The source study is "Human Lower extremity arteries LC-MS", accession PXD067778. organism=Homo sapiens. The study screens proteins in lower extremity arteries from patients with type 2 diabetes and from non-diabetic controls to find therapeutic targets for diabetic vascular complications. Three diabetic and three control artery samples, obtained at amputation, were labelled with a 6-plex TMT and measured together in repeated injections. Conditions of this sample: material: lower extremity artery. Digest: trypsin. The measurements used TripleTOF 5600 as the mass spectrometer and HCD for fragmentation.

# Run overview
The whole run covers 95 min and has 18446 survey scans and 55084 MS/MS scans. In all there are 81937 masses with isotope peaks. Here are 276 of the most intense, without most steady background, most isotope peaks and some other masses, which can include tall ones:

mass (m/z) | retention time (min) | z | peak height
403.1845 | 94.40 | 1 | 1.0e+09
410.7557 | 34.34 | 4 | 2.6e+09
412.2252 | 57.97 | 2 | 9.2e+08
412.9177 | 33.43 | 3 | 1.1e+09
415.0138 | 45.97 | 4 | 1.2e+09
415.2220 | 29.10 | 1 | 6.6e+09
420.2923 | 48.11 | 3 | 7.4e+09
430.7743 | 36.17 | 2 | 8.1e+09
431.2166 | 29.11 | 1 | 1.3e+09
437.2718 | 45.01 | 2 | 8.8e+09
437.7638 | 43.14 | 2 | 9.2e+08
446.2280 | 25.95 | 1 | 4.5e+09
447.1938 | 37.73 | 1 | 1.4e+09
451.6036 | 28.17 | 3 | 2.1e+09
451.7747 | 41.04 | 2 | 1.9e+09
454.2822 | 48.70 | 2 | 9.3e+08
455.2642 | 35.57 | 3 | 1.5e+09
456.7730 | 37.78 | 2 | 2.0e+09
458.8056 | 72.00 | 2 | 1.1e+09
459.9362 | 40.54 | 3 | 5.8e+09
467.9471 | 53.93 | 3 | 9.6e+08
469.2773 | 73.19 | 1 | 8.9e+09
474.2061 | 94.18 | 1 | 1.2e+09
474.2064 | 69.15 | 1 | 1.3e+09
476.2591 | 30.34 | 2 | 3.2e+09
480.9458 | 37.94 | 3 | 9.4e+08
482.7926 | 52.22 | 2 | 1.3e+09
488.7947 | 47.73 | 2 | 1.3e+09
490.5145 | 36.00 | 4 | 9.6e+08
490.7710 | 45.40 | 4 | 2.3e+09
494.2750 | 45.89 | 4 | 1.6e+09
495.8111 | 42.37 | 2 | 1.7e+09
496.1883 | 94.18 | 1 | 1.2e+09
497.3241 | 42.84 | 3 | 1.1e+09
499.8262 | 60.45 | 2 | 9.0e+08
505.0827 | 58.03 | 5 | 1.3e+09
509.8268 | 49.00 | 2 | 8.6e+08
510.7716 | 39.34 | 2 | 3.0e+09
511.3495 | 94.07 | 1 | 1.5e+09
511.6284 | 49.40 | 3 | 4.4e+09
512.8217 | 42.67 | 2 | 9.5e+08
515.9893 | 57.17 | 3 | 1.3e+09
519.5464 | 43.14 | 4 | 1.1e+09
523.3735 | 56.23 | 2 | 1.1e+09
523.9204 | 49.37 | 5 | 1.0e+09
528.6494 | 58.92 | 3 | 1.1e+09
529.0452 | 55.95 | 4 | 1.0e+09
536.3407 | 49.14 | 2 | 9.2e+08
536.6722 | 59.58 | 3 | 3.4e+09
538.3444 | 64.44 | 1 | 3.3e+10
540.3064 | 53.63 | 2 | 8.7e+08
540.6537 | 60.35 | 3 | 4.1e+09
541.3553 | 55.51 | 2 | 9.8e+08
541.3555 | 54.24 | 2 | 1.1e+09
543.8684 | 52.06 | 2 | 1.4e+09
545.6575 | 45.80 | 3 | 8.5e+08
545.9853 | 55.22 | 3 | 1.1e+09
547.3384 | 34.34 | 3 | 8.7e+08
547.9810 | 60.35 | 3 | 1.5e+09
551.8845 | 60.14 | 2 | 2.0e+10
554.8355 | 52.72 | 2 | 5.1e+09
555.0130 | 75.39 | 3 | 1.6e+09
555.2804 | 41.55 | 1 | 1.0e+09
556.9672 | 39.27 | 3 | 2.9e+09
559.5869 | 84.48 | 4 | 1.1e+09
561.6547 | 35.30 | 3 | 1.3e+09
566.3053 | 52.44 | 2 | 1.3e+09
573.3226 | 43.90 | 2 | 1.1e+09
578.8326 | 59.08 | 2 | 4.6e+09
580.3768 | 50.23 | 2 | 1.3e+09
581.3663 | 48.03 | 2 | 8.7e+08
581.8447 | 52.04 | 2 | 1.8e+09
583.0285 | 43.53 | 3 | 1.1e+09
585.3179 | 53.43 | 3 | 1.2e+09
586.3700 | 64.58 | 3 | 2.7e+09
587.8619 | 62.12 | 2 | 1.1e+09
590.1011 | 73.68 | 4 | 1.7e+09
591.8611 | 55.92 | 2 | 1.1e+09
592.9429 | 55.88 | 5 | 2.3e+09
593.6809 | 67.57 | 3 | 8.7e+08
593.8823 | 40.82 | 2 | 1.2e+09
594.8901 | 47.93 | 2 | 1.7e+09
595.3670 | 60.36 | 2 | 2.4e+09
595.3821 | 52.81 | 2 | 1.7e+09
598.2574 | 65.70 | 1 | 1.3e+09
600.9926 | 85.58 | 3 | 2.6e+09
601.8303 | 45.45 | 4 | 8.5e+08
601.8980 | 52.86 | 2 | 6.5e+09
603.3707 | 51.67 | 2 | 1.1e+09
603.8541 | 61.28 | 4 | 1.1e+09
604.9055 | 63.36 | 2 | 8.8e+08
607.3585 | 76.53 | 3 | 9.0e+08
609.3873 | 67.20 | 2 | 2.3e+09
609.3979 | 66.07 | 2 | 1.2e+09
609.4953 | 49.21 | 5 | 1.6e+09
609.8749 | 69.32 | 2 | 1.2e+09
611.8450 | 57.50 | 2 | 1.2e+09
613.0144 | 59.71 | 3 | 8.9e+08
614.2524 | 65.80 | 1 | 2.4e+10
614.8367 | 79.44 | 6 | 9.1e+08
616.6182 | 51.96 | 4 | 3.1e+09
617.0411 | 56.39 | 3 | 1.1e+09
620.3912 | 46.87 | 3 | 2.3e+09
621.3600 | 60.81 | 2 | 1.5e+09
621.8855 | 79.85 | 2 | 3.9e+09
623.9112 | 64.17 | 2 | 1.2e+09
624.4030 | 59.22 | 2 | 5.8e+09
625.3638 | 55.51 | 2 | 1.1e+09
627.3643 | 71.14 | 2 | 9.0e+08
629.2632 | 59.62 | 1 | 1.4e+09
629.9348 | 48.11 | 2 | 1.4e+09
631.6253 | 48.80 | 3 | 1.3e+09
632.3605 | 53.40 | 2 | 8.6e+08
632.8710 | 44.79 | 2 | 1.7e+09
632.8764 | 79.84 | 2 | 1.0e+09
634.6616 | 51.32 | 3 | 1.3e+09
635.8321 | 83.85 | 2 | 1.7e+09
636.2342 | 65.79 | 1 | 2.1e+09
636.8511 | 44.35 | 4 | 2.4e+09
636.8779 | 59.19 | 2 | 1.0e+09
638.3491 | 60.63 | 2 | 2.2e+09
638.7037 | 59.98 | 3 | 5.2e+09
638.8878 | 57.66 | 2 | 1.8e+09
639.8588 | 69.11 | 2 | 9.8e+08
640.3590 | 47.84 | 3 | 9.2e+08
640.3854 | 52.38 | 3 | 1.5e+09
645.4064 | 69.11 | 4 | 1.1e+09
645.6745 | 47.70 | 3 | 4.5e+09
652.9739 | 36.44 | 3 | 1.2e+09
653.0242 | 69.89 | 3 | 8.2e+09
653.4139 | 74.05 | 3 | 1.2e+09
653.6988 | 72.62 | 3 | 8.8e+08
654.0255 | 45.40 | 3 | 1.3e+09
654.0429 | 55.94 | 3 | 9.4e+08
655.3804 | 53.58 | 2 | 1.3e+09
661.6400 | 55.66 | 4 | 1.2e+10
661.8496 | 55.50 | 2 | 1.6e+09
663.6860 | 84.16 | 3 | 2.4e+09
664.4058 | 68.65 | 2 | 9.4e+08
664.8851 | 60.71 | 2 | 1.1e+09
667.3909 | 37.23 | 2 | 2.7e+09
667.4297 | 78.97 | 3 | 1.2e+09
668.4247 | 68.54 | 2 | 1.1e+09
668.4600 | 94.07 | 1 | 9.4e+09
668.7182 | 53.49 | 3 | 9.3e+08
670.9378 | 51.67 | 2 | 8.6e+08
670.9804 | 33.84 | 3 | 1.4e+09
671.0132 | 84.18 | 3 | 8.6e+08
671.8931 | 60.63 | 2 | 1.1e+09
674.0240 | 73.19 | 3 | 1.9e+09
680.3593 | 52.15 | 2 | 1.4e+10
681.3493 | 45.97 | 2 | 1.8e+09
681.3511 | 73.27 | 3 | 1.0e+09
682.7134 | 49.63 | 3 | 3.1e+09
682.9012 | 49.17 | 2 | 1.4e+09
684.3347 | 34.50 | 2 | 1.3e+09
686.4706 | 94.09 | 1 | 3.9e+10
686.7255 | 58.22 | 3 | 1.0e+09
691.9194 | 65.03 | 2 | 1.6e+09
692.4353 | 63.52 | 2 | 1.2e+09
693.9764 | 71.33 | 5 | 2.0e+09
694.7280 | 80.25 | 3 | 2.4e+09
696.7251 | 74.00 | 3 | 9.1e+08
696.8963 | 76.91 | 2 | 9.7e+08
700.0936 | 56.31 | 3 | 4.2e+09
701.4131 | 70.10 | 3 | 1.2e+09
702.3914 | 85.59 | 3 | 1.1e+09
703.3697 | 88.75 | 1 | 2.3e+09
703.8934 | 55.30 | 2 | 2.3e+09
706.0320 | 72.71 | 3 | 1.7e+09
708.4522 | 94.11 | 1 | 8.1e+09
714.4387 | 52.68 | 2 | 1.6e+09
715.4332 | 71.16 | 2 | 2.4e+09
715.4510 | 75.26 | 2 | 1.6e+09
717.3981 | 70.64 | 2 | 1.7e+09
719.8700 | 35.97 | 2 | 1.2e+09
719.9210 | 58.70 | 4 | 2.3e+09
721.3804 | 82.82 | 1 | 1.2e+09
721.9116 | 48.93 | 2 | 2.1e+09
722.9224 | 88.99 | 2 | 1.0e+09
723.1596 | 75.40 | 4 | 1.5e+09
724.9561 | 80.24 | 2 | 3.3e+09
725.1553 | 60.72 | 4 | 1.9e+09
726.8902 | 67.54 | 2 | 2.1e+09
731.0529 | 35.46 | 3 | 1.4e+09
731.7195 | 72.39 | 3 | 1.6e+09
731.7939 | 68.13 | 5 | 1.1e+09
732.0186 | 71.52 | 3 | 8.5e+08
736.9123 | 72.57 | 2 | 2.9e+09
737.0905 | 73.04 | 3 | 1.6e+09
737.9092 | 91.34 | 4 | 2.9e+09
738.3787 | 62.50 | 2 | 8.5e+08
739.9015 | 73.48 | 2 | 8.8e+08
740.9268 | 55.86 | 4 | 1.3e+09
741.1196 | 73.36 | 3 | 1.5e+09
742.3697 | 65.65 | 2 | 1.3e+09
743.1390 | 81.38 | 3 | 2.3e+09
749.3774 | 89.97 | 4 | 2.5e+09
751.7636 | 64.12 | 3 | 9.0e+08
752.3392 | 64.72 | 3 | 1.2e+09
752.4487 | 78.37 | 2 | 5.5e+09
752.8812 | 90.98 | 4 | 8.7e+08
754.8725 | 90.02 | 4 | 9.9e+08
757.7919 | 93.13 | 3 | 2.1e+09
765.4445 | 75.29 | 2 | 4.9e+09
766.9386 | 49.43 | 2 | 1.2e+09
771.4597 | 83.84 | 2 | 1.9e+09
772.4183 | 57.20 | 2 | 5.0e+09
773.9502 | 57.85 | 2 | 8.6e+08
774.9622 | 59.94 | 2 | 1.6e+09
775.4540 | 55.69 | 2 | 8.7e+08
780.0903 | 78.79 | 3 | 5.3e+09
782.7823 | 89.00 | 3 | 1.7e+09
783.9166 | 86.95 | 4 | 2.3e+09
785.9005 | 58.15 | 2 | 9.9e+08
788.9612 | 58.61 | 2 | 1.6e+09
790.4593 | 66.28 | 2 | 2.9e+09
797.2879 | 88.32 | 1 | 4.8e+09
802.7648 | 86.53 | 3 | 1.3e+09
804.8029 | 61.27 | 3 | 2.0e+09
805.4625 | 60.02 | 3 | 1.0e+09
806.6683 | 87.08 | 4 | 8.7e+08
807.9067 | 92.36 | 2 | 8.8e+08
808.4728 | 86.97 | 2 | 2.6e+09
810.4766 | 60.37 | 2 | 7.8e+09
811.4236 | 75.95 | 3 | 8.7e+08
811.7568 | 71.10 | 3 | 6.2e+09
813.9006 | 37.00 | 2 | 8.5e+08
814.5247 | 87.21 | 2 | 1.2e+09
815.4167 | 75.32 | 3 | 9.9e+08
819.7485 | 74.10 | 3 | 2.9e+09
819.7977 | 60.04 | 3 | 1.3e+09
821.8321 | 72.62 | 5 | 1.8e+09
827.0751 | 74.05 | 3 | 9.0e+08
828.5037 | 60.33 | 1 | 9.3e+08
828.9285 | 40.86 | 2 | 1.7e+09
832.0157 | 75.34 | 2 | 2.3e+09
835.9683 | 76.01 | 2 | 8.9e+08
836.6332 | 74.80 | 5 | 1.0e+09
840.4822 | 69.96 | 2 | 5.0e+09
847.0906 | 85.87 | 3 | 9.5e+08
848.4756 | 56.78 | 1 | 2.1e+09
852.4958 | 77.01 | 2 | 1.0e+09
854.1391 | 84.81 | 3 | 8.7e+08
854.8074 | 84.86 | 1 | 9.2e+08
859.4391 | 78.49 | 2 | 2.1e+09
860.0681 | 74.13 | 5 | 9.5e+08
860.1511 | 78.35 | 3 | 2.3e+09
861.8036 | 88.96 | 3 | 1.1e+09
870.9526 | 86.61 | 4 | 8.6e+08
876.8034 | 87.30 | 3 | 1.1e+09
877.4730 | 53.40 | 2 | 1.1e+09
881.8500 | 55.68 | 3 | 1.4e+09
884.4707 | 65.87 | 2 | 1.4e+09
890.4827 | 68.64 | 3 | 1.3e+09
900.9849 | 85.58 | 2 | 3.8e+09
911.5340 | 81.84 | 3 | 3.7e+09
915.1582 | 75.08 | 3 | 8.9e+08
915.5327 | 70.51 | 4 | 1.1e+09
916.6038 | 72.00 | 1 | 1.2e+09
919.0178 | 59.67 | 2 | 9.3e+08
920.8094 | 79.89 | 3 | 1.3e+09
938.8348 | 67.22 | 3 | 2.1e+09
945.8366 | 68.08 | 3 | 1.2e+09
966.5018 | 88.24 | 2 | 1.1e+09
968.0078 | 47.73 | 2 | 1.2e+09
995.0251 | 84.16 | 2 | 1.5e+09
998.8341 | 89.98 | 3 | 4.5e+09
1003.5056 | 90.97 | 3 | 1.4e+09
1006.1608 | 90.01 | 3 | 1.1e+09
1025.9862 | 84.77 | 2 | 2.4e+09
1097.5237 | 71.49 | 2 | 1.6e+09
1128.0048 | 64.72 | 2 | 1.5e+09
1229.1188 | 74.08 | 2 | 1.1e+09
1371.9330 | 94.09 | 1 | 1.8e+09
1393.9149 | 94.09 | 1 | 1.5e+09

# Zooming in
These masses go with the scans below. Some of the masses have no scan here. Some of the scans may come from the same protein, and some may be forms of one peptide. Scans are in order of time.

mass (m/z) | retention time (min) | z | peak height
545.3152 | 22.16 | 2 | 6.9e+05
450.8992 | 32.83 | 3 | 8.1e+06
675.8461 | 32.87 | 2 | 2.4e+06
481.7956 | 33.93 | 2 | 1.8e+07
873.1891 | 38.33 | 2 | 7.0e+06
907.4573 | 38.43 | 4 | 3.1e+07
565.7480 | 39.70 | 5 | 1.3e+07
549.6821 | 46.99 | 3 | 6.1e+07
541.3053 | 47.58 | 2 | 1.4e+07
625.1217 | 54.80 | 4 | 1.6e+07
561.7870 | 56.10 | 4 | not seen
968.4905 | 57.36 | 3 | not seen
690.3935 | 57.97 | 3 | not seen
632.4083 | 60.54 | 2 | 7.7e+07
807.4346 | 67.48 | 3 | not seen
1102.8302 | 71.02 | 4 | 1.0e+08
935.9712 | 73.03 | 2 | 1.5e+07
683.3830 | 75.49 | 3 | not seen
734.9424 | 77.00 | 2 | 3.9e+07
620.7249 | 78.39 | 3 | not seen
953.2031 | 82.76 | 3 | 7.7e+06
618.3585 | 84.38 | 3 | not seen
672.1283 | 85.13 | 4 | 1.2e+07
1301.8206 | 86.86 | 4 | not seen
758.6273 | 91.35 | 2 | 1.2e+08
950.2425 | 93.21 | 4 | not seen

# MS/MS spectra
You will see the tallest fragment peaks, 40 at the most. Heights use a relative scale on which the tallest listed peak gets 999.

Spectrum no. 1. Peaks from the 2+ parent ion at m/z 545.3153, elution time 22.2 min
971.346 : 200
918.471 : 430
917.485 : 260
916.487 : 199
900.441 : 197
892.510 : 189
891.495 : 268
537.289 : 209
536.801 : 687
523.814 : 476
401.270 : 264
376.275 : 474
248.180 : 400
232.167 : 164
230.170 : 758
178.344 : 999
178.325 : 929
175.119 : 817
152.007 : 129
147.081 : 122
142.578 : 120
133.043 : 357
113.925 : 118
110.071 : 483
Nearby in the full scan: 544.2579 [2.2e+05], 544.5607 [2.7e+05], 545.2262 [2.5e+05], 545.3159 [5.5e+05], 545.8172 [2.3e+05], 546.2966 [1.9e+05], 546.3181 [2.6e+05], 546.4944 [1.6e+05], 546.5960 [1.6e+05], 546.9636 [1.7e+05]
Match: unassigned

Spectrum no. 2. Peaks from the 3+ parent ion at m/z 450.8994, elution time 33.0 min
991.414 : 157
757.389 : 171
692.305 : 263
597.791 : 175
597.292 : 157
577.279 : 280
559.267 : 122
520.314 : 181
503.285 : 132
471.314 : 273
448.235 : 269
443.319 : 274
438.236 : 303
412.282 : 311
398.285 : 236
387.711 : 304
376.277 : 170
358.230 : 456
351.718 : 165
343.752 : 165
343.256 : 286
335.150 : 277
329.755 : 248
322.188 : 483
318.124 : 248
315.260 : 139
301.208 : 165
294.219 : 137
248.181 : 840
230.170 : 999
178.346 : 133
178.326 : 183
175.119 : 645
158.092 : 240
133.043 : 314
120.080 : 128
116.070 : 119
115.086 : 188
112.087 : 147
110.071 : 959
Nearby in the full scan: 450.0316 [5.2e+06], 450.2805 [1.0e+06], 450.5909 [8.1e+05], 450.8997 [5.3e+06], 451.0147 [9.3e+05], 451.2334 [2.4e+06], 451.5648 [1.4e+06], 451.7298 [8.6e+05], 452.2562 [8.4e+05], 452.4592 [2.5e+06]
Match: [TMT6plex]-LC[Carbamidomethyl]RDELC[Carbamidomethyl]R, probability 99%
Protein: Complement C3 (C3, P01024)
Fragment ions: R-NH3 immonium (112.087), C(cam) immonium (133.043), y1-NH3 (158.092), y1 (175.119), cleaved tag (230.170), a1 (315.260), y2-NH3 (318.124), y2 (335.150), b1 (343.256), b4++ (387.711), y3 (448.235), b2 (503.285), y4-H2O (559.267), y4 (577.279), y5 (692.305), b4-NH3 (757.389), y7-NH3 (991.414)

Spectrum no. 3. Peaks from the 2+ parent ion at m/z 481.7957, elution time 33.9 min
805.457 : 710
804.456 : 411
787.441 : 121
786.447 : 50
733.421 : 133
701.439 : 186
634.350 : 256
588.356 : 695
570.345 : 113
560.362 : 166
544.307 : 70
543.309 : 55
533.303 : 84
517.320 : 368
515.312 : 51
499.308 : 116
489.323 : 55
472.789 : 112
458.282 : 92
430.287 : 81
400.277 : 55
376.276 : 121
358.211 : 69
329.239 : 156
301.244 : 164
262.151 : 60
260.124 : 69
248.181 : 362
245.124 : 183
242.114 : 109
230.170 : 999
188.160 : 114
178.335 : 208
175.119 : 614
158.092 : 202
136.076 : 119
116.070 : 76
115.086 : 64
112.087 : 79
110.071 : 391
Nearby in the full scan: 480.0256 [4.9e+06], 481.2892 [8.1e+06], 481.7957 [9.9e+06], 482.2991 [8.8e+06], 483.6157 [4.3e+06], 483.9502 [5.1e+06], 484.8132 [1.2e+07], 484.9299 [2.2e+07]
Match: [TMT6plex]-VTSALSR, probability 99%
Protein: Basal cell adhesion molecule (BCAM, P50895)
Fragment ions: R-NH3 immonium (112.087), y1-NH3 (158.092), y1 (175.119), cleaved tag (230.170), TSA-H2O internal (242.114), y2-NH3 (245.124), TSA internal (260.124), y2 (262.151), a1 (301.244), b1 (329.239), y3-NH3 (358.211), b2 (430.287), p-H2O++ (472.789), a3 (489.323), b3-H2O (499.308), b3 (517.320), y5 (533.303), a4 (560.362), b4-H2O (570.345), b4 (588.356), y6 (634.350), b5 (701.439)

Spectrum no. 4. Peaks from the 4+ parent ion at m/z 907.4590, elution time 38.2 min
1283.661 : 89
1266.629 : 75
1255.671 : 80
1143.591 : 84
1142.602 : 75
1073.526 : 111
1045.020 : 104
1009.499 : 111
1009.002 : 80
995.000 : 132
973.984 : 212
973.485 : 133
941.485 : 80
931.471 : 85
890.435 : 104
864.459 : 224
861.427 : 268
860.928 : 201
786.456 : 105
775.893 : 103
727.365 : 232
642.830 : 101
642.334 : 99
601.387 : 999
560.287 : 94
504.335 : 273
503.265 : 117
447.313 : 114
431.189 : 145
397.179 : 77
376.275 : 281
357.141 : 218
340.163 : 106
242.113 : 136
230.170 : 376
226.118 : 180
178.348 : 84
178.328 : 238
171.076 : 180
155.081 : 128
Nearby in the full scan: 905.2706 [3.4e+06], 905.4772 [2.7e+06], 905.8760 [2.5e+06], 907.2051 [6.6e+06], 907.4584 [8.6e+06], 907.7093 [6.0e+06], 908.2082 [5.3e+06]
Match: [TMT6plex]-GPEGAQGPRGEP[Oxidation]GTPGSPGPAGASGNPGTDGIPGAK[TMT6plex], probability 10% / [TMT6plex]-GPEGAQGPRGEPGTP[Oxidation]GSPGPAGASGNPGTDGIPGAK[TMT6plex], probability 10% / [TMT6plex]-GPEGAQGPRGEPGTPGSP[Oxidation]GPAGASGNPGTDGIPGAK[TMT6plex], probability 10% / [TMT6plex]-GPEGAQGPRGEPGTPGSPGPAGASGNP[Oxidation]GTDGIPGAK[TMT6plex], probability 10%
Too few site-determining ions to place the modification firmly.
Protein: Collagen alpha-1(II) chain (COL2A1, P02458), if the peptide is right
Fragment ions, taking the likeliest candidate: GPA internal (226.118), cleaved tag (230.170), PGS internal (242.113), GEP[Oxidation]G internal (357.141), y1 (376.275), y2 (447.313), y3 (504.335), b10-NH3++ (560.287), y4 (601.387)

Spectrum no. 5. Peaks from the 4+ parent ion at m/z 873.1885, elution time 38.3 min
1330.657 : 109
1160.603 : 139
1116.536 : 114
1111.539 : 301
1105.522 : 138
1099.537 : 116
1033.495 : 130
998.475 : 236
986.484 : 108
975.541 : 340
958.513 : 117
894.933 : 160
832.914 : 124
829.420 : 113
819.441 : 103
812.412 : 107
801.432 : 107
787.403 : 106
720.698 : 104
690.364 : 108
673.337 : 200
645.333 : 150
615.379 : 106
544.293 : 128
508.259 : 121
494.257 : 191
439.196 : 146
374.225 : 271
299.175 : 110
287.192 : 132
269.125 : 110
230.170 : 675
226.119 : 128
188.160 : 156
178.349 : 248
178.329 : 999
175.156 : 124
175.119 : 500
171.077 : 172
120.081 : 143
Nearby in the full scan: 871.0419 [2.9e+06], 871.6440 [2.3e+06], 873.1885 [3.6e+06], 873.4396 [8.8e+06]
Match: unassigned

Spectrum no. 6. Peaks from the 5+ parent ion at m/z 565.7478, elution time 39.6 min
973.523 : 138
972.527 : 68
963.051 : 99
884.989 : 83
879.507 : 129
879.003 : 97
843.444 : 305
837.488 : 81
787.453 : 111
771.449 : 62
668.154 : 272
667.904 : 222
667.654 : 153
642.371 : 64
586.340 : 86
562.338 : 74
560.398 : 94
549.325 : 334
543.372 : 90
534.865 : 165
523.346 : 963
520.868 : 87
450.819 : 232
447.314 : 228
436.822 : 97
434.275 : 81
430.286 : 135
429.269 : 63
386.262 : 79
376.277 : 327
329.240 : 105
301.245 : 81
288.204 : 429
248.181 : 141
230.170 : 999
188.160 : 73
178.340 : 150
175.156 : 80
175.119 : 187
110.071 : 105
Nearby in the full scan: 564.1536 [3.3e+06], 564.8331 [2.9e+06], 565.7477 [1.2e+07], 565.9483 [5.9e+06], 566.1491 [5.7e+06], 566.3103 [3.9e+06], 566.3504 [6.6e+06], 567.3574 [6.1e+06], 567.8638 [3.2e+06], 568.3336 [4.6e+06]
Match: [TMT6plex]-VTIK[TMT6plex]PAPETEK[TMT6plex]RPQDAK[TMT6plex], probability 99%
Protein: Complement C3 (C3, P01024)
Fragment ions: cleaved tag (230.170), a1 (301.245), b1 (329.240), y1 (376.277), b2 (430.286), y7+++ (434.275), y2 (447.314), b4++ (450.819), b6++ (534.865), b3 (543.372), y3 (562.338), y11+++ (586.340), y13+++ (642.371), y5 (787.453), y11++ (879.003), y11++ M+1 (879.507), y13++ (963.051)

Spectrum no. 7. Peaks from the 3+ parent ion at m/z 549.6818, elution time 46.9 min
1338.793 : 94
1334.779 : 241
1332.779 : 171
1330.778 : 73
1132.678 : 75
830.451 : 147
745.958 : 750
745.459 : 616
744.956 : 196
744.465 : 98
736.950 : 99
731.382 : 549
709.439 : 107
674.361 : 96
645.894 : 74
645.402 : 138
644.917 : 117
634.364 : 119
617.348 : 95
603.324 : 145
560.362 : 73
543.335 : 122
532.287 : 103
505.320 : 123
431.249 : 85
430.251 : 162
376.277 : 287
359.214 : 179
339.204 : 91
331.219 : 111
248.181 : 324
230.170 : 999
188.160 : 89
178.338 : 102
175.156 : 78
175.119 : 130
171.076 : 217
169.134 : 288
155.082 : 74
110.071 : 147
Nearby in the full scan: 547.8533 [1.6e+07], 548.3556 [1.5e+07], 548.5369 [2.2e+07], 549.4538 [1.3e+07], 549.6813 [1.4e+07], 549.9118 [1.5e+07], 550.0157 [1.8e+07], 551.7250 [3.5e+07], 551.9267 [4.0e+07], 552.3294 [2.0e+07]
Match: [TMT6plex]-EALK[TMT6plex]LEEK[TMT6plex], probability 99%
Protein: Complement C3 (C3, P01024)
Fragment ions: cleaved tag (230.170), a1 (331.219), b1 (359.214), y1 (376.277), b2 (430.251), y2 (505.320), b3 (543.335), y3 (634.364), y7++ (644.917)

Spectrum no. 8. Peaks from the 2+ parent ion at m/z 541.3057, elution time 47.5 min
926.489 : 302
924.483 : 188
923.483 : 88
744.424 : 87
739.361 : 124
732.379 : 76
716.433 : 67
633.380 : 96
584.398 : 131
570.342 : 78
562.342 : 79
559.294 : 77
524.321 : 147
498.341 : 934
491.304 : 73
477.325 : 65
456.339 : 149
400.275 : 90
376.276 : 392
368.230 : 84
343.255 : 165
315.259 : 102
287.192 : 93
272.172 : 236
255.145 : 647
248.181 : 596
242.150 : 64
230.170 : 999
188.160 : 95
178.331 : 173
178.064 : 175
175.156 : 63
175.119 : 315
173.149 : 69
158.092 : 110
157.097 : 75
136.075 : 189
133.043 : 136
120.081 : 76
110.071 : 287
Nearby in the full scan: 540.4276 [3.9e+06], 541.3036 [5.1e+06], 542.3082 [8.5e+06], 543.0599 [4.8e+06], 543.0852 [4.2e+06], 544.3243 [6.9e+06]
Match: not identified

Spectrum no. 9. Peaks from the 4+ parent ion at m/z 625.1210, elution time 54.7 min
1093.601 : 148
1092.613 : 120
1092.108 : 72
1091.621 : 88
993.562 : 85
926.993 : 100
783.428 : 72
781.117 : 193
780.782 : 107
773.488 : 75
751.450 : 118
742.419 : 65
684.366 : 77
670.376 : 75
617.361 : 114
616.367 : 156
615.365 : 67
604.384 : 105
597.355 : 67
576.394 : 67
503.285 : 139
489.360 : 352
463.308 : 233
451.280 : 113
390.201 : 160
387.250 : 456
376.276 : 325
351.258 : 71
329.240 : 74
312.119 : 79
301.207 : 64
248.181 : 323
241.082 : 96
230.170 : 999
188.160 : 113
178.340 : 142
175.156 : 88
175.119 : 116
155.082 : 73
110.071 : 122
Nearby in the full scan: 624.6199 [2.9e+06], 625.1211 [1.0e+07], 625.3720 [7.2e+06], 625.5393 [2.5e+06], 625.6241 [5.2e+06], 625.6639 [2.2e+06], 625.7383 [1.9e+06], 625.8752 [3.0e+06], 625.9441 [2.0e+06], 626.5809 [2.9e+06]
Match: [TMT6plex]-AK[TMT6plex]DQLTC[Carbamidomethyl]NK[TMT6plex]FDLK[TMT6plex], probability 99%
Protein: Complement C3 (C3, P01024)
Fragment ions: cleaved tag (230.170), b1 (301.207), y1 (376.276), b3++ (387.250), b4++ (451.280), y2 (489.360), y3 (604.384), b11+++ (670.376), y8++ (742.419), y4 (751.450), b3 (773.488)

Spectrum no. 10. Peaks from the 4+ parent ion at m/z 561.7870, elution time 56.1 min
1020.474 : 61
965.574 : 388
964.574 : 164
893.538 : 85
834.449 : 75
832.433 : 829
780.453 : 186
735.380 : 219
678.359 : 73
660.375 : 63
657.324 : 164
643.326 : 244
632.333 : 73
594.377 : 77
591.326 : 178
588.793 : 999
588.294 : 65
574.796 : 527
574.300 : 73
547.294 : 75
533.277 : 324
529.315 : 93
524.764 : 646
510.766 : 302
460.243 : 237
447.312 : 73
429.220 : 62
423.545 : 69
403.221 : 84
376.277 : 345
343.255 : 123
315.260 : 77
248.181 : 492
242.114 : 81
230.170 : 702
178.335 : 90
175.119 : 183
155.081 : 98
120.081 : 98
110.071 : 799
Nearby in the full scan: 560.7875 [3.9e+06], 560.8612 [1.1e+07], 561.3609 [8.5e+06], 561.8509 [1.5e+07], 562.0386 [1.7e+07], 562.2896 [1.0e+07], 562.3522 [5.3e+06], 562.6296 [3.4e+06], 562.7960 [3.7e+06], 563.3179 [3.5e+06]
Match: unknown

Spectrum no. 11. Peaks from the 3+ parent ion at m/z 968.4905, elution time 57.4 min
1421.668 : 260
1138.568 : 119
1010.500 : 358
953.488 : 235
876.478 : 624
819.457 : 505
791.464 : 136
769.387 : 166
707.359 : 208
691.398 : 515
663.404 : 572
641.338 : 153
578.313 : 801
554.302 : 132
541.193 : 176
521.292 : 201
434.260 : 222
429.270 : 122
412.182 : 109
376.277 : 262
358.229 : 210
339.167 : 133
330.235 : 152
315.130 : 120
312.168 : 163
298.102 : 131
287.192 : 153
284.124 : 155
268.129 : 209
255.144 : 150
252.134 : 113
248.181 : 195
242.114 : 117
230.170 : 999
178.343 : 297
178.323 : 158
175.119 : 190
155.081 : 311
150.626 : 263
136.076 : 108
Match: [TMT6plex]-GFTGLQGLPGPPGPSGDQGASGPAGPSGPR via the M+1 peak, probability 40% / [TMT6plex]-GFTGLQ[Deamidated]GLPGPPGPSGDQGASGPAGPSGPR, probability 20%
Either deamidation, or the instrument picked a heavier isotope.
Protein: Collagen alpha-1(II) chain (COL2A1, P02458), if the peptide is right
Fragment ions, taking the likeliest candidate: y1 (175.119), cleaved tag (230.170), y2-NH3 (255.144), b1 (287.192), y3-NH3 (312.168), b2 (434.260), y7 (641.338), y11 (953.488), y12 (1010.500), y13 (1138.568)

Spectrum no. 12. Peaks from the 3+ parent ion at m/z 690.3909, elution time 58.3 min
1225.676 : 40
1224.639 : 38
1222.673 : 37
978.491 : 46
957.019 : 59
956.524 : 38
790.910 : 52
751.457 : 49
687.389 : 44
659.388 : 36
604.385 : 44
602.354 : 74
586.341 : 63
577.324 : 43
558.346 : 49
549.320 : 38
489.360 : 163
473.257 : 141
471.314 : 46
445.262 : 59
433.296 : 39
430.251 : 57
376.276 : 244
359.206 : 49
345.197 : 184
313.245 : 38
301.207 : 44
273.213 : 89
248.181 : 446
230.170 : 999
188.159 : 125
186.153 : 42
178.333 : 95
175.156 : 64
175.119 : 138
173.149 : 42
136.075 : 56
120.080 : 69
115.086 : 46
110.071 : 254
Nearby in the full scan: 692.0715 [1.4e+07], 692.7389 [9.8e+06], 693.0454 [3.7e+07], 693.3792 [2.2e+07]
Compared with scan 9, this peptide measures about 428.30 Da lighter. Shared peaks include scan 9's y1, y2, y3 and y4.
Match: [TMT6plex]-DQLTC[Carbamidomethyl]NK[TMT6plex]FDLK[TMT6plex], probability 90%
Protein: Complement C3 (C3, P01024)
Fragment ions: F immonium (120.080), cleaved tag (230.170), b1 (345.197), y1 (376.276), a2 (445.262), b2 (473.257), y2 (489.360), a3 (558.346), b3 (586.341), y3 (604.385), a4 (659.388), b4 (687.389), y4 (751.457), b9++ (790.910)

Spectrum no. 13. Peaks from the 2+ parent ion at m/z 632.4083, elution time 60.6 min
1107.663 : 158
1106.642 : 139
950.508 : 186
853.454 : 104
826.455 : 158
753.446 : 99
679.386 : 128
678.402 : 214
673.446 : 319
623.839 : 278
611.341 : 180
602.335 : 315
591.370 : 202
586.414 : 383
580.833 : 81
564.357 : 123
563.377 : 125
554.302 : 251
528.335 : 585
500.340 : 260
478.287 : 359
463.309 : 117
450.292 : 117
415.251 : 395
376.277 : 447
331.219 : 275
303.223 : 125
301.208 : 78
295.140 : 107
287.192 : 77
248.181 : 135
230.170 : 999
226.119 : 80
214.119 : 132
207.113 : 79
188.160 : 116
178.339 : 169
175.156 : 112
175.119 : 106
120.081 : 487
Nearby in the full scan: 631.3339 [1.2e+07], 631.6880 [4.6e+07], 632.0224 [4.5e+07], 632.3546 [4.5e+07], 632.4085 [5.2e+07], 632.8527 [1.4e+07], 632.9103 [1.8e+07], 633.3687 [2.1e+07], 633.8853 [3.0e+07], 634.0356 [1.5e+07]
Match: [TMT6plex]-TFISPIK[TMT6plex], probability 99%
Protein: Complement C3 (C3, P01024)
Fragment ions: F immonium (120.081), cleaved tag (230.170), a1 (303.223), b1 (331.219), y1 (376.277), a2 (450.292), b2 (478.287), a3 (563.377), y3 (586.414), b3 (591.370), y4 (673.446), b4 (678.402)

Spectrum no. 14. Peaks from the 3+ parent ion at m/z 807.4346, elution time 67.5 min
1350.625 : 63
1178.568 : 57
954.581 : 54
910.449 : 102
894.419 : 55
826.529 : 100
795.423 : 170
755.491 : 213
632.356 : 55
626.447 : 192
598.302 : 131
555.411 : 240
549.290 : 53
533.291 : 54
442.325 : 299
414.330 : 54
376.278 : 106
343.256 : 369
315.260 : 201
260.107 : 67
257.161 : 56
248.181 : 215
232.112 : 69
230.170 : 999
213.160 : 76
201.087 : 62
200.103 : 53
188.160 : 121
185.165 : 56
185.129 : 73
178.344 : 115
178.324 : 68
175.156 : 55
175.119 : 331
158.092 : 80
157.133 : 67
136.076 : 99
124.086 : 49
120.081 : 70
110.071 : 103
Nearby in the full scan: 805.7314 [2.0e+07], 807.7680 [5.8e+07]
Match: [TMT6plex]-LVLAEAQVGDERDYVC[Carbamidomethyl]VVR, probability 99%
Protein: Basal cell adhesion molecule (BCAM, P50895)
Fragment ions: Y immonium (136.076), LA-CO internal (157.133), y1-NH3 (158.092), y1 (175.119), LA internal (185.129), VL-CO internal (185.165), AQ internal (200.103), AE internal (201.087), VL internal (213.160), cleaved tag (230.170), VC[Carbamidomethyl]-CO internal (232.112), y2-NH3 (257.161), VC[Carbamidomethyl] internal (260.107), a1 (315.260), b1 (343.256), a2 (414.330), b2 (442.325), y4 (533.291), b3 (555.411), y9++ (598.302), b4 (626.447), y5 (632.356), b5 (755.491), y6 (795.423), b6 (826.529), y7 (910.449), b7 (954.581), y9-NH3 (1178.568), y11-NH3 (1350.625)

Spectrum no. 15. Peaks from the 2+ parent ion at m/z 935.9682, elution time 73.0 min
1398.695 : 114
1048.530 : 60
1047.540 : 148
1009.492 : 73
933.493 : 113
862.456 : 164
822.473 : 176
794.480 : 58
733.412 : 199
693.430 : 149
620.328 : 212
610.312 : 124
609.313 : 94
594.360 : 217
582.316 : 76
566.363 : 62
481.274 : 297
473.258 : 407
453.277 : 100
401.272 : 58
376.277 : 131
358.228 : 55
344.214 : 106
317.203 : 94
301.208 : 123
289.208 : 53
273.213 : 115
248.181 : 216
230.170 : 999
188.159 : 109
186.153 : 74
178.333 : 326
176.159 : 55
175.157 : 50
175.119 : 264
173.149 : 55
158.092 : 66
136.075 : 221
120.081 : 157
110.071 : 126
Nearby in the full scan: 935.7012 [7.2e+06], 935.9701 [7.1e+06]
Match: [TMT6plex]-AGDFLEANYMNLQR, probability 99%
Protein: Complement C3 (C3, P01024)
Fragment ions: F immonium (120.081), Y immonium (136.075), y1-NH3 (158.092), y1 (175.119), cleaved tag (230.170), a1 (273.213), b1 (301.208), b2 (358.228), b3 (473.258), b4 (620.328), b5 (733.412), b6 (862.456), b7 (933.493), y8 (1009.492), b8 (1047.540), y11 (1398.695)

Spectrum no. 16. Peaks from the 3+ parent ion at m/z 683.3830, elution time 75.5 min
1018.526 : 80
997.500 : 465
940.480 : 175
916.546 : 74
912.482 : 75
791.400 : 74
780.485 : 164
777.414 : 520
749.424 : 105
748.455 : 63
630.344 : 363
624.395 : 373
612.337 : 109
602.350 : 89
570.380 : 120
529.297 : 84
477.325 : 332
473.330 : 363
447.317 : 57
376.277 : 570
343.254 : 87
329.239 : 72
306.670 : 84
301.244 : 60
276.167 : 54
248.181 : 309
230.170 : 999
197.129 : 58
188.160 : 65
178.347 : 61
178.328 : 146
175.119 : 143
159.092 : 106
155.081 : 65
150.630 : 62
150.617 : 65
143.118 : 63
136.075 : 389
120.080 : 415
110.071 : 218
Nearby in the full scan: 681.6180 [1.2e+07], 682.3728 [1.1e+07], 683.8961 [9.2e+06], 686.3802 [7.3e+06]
Match: [TMT6plex]-ANNTFYGLSAGVFTK[TMT6plex], probability 99%
Protein: Aldehyde dehydrogenase 1A1 (ALDH1A1, P00352)
Fragment ions: F immonium (120.080), Y immonium (136.075), cleaved tag (230.170), y1 (376.277), y2 (477.325), b3 (529.297), a4 (602.350), b4-H2O (612.337), y3 (624.395), b4 (630.344), b5 (777.414), y5 (780.485), a6 (912.482), b6 (940.480), b7 (997.500)

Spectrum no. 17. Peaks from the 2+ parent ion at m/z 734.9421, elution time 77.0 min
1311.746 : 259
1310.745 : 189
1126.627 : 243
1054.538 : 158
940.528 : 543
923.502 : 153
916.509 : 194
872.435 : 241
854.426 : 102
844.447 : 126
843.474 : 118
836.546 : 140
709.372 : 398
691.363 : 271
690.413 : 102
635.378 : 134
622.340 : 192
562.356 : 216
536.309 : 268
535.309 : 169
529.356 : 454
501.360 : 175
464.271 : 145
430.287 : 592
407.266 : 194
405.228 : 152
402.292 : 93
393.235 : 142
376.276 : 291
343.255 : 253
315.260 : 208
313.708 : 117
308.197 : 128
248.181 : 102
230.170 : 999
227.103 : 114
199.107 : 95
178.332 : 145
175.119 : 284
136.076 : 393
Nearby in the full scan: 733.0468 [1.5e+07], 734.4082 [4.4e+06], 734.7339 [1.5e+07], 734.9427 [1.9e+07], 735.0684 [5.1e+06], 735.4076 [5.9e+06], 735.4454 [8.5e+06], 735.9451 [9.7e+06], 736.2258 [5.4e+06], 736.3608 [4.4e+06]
Match: [TMT6plex]-LSVPPLVEVMR, probability 99%
Protein: Basal cell adhesion molecule (BCAM, P50895)
Fragment ions: y1 (175.119), cleaved tag (230.170), PPL internal (308.197), a1 (315.260), b1 (343.255), a2 (402.292), y3 (405.228), VPPL internal (407.266), b2 (430.287), a3 (501.360), b3 (529.356), PPLVE internal (536.309), PPLVEV internal (635.378), b6 (836.546), y7 (843.474), y8-NH3 (923.502), y8 (940.528), y10 (1126.627)

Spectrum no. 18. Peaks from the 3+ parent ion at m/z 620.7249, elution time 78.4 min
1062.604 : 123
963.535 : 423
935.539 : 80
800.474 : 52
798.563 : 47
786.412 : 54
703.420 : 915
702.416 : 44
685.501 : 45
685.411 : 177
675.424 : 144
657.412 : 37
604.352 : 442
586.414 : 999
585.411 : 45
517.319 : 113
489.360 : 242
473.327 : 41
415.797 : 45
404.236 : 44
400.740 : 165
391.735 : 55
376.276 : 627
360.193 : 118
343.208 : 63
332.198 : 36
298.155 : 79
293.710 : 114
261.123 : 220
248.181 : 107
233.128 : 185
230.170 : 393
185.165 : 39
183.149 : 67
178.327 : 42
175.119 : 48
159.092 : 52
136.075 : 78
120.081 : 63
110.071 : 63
Match: [TMT6plex]-SSLSVPYVIVPLK[TMT6plex], probability 99%
Protein: Complement C3 (C3, P01024)
Fragment ions: Y immonium (136.075), cleaved tag (230.170), PY-CO internal (233.128), PY internal (261.123), y3++ (293.710), VPY internal (360.193), y1 (376.276), b2 (404.236), y2 (489.360), b3 (517.319), y3 (586.414), b4 (604.352), a5 (675.424), b5-H2O (685.411), b5 (703.420), y5 (798.563), b6 (800.474), a7 (935.539), b7 (963.535), b8 (1062.604)

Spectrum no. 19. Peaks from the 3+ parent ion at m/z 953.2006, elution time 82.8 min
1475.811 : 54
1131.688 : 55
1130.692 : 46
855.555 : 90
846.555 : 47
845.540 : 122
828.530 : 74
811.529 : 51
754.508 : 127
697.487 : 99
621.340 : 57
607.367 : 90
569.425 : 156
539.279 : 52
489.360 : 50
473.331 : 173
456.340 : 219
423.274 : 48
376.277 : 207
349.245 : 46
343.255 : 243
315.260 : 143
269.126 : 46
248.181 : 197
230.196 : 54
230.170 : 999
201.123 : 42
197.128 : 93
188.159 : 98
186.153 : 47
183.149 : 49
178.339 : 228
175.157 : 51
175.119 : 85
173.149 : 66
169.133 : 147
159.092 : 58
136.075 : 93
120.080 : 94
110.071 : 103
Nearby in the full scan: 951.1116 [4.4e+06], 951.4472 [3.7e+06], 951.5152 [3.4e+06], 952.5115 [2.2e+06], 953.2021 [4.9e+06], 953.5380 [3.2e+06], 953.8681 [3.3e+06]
Match: [TMT6plex]-ILLQGTPVAQMTEDAVDAERLK[TMT6plex] via the M+1 peak, probability 90% / [TMT6plex]-ILLQGTPVAQ[Deamidated]MTEDAVDAERLK[TMT6plex], probability 10%
Either deamidation, or the instrument picked a heavier isotope.
Protein: Complement C3 (C3, P01024)
Fragment ions, taking the likeliest candidate: cleaved tag (230.170), a1 (315.260), b1 (343.255), y1 (376.277), y5++ (423.274), b2 (456.340), y2 (489.360), b3 (569.425), b4 (697.487), b5 (754.508), y5-NH3 (828.530), y5 (845.540), b6 (855.555), y8 (1130.692), y8 M+1 (1131.688), y11 (1475.811)

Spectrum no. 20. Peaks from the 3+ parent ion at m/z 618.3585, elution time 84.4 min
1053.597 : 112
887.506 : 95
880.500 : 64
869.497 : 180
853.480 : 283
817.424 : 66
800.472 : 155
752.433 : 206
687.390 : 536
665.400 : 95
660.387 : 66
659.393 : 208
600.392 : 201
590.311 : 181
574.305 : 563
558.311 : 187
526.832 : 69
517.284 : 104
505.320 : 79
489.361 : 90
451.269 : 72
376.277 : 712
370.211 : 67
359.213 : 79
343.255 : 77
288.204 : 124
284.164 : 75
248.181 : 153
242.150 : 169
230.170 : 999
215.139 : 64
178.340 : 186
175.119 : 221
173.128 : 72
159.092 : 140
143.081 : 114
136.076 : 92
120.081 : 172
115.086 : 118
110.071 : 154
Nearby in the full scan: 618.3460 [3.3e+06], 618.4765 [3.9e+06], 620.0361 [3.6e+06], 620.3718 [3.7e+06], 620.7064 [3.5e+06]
Match: [TMT6plex]-EASGLLSLTSTLYLR, probability 99%
Protein: Basal cell adhesion molecule (BCAM, P50895)
Fragment ions: Y immonium (136.076), y1 (175.119), LT internal (215.139), cleaved tag (230.170), y2 (288.204), b1 (359.213), y3 (451.269), b3 (517.284), b4 (574.305), a5 (659.393), y12-NH3++ (660.387), y5 (665.400), b5 (687.390), y6 (752.433), b6 (800.472), y7 (853.480), b7-H2O (869.497), b7 (887.506), y9 (1053.597)

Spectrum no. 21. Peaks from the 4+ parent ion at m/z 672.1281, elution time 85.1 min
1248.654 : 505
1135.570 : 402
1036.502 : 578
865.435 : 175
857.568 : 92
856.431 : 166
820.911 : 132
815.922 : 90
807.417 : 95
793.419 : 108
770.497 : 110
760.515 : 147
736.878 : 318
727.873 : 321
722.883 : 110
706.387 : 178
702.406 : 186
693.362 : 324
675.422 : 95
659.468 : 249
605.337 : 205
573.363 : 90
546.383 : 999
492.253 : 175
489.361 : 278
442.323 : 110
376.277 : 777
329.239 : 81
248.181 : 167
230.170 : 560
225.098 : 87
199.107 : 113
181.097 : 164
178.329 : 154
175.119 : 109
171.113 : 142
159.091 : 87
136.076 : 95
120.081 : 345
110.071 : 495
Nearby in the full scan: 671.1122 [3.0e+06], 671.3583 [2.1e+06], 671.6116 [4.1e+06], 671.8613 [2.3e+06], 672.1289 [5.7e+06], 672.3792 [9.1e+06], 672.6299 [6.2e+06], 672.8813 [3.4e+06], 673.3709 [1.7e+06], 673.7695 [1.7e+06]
Match: [TMT6plex]-MMITSQDVLHSWAVPTLGLK[TMT6plex], probability 99%
Protein: Cytochrome c oxidase subunit 2 (MT-CO2, P00403)
Fragment ions: H immonium (110.071), W immonium (159.091), AV internal (171.113), PT-H2O internal (181.097), PT internal (199.107), HS internal (225.098), cleaved tag (230.170), y1 (376.277), y2 (489.361), b2 (492.253), y3 (546.383), b3 (605.337), y4 (659.468), b10++ (693.362), b4 (706.387), b11-H2O++ (727.873), b11++ (736.878), y5 (760.515), b5 (793.419), b12-H2O++ (820.911), b13-H2O++ (856.431), y6 (857.568), b13++ (865.435), b7 (1036.502), b8 (1135.570), b9 (1248.654)

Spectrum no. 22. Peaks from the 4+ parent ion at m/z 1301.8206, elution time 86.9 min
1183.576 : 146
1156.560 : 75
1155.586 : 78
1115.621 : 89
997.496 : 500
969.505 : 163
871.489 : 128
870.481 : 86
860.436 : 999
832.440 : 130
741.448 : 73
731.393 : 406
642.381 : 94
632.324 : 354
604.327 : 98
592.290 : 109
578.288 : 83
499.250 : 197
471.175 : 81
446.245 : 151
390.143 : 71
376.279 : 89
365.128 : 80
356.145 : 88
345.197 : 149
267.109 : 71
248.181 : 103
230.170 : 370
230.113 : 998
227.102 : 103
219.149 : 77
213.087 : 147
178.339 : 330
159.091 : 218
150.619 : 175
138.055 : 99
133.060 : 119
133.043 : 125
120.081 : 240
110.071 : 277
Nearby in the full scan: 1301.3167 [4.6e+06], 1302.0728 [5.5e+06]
Match: [TMT6plex]-DTWVEHWPEEDEC[Carbamidomethyl]QDEENQK[TMT6plex]QC[Carbamidomethyl]QDLGAFTESMVVFGC[Carbamidomethyl]PN via the M+2 peak, probability 70% / [TMT6plex]-DTWVEHWPEEDEC[Carbamidomethyl]QDEEN[Deamidated]QK[TMT6plex]QC[Carbamidomethyl]QDLGAFTESMVVFGC[Carbamidomethyl]PN via the M+1 peak, probability 10%
Either deamidation, or the instrument picked a heavier isotope.
Protein: Complement C3 (C3, P01024), if the peptide is right
Fragment ions, taking the likeliest candidate: H immonium (110.071), F immonium (120.081), C(cam) immonium (133.043), y1 (133.060), W immonium (159.091), y2-NH3 (213.087), PE internal (227.102), y2 (230.113), cleaved tag (230.170), EH internal (267.109), b1 (345.197), PEE internal (356.145), FGC[Carbamidomethyl] internal (365.128), y3 (390.143), b2 (446.245), PEED internal (471.175), b6++ (499.250), b7++ (592.290), a3 (604.327), b3 (632.324), b4 (731.393), a5 (832.440), b5 (860.436), a6 (969.505), b6 (997.496), a7 (1155.586), b7 (1183.576)

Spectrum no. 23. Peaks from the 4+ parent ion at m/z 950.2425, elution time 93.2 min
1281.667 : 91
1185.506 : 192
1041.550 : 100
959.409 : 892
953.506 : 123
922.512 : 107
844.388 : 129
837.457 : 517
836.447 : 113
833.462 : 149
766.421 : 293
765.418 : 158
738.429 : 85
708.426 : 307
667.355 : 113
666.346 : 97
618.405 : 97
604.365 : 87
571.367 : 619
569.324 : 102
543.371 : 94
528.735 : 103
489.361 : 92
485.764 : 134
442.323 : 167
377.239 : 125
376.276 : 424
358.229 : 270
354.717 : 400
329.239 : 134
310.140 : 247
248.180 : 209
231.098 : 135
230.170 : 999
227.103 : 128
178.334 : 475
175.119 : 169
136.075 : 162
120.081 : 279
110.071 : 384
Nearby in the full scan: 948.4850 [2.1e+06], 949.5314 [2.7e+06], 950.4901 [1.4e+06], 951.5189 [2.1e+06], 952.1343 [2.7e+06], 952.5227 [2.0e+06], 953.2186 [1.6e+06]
Match: [TMT6plex]-VIEHIMEDLDTNADK[TMT6plex]QLSFEEFIMLMAR via the M+1 peak, probability 60%
Protein: Protein S100-A9 (S100A9, P06702), if the peptide is right
Fragment ions: H immonium (110.071), F immonium (120.081), y1 (175.119), cleaved tag (230.170), b1 (329.239), b4++ (354.717), b2 (442.323), a3 (543.371), b3 (571.367), b4 (708.426)

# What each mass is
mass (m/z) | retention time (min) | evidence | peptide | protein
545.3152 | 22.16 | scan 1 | no label | -
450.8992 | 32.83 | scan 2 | [TMT6plex]-LC[Carbamidomethyl]RDELC[Carbamidomethyl]R | C3
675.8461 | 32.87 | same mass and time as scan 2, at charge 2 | [TMT6plex]-LC[Carbamidomethyl]RDELC[Carbamidomethyl]R | C3
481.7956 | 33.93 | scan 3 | [TMT6plex]-VTSALSR | BCAM
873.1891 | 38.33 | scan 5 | no label | -
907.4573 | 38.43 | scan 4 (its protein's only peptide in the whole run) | [TMT6plex]-GPEGAQGPRGEP[Oxidation]GTPGSPGPAGASGNPGTDGIPGAK[TMT6plex] (only a guess) | COL2A1, if the peptide is right (rests on one peptide)
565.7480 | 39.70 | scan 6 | [TMT6plex]-VTIK[TMT6plex]PAPETEK[TMT6plex]RPQDAK[TMT6plex] | C3
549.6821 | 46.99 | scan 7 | [TMT6plex]-EALK[TMT6plex]LEEK[TMT6plex] | C3
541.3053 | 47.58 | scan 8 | no label | -
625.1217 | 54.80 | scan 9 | [TMT6plex]-AK[TMT6plex]DQLTC[Carbamidomethyl]NK[TMT6plex]FDLK[TMT6plex] | C3
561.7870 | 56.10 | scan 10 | no label | -
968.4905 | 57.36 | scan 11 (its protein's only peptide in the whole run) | [TMT6plex]-GFTGLQGLPGPPGPSGDQGASGPAGPSGPR via the M+1 peak (only a guess) | COL2A1, if the peptide is right (rests on one peptide)
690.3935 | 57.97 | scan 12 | [TMT6plex]-DQLTC[Carbamidomethyl]NK[TMT6plex]FDLK[TMT6plex] | C3
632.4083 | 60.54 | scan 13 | [TMT6plex]-TFISPIK[TMT6plex] | C3
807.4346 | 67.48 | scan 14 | [TMT6plex]-LVLAEAQVGDERDYVC[Carbamidomethyl]VVR | BCAM
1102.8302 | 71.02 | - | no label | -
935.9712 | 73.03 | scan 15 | [TMT6plex]-AGDFLEANYMNLQR | C3
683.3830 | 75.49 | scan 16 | [TMT6plex]-ANNTFYGLSAGVFTK[TMT6plex] | ALDH1A1
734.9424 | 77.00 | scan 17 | [TMT6plex]-LSVPPLVEVMR | BCAM
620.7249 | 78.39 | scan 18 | [TMT6plex]-SSLSVPYVIVPLK[TMT6plex] | C3
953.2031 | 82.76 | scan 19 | [TMT6plex]-ILLQGTPVAQMTEDAVDAERLK[TMT6plex] via the M+1 peak | C3
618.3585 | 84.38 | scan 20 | [TMT6plex]-EASGLLSLTSTLYLR | BCAM
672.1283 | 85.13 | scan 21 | [TMT6plex]-MMITSQDVLHSWAVPTLGLK[TMT6plex] | MT-CO2
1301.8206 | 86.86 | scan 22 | [TMT6plex]-DTWVEHWPEEDEC[Carbamidomethyl]QDEENQK[TMT6plex]QC[Carbamidomethyl]QDLGAFTESMVVFGC[Carbamidomethyl]PN via the M+2 peak (uncertain) | C3, if the peptide is right
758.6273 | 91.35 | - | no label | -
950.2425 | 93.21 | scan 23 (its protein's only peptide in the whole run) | [TMT6plex]-VIEHIMEDLDTNADK[TMT6plex]QLSFEEFIMLMAR via the M+1 peak (uncertain) | S100A9, if the peptide is right (rests on one peptide)

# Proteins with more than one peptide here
- Scans 2, 6, 7, 9, 12, 13, 15, 18 and 19: 9 peptides of Complement C3 (C3, P01024). These scans cover residues 892-904, 980-1001, 1172-1185, 1352-1381, 1505-1512, 1583-1589 and 1592-1599 of its 1663 residues. Scan 22 may belong here too.
- Scans 3, 14, 17 and 20: 4 peptides of Basal cell adhesion molecule (BCAM, P50895). These scans cover residues 35-45, 110-128, 211-225 and 511-517 of its 628 residues.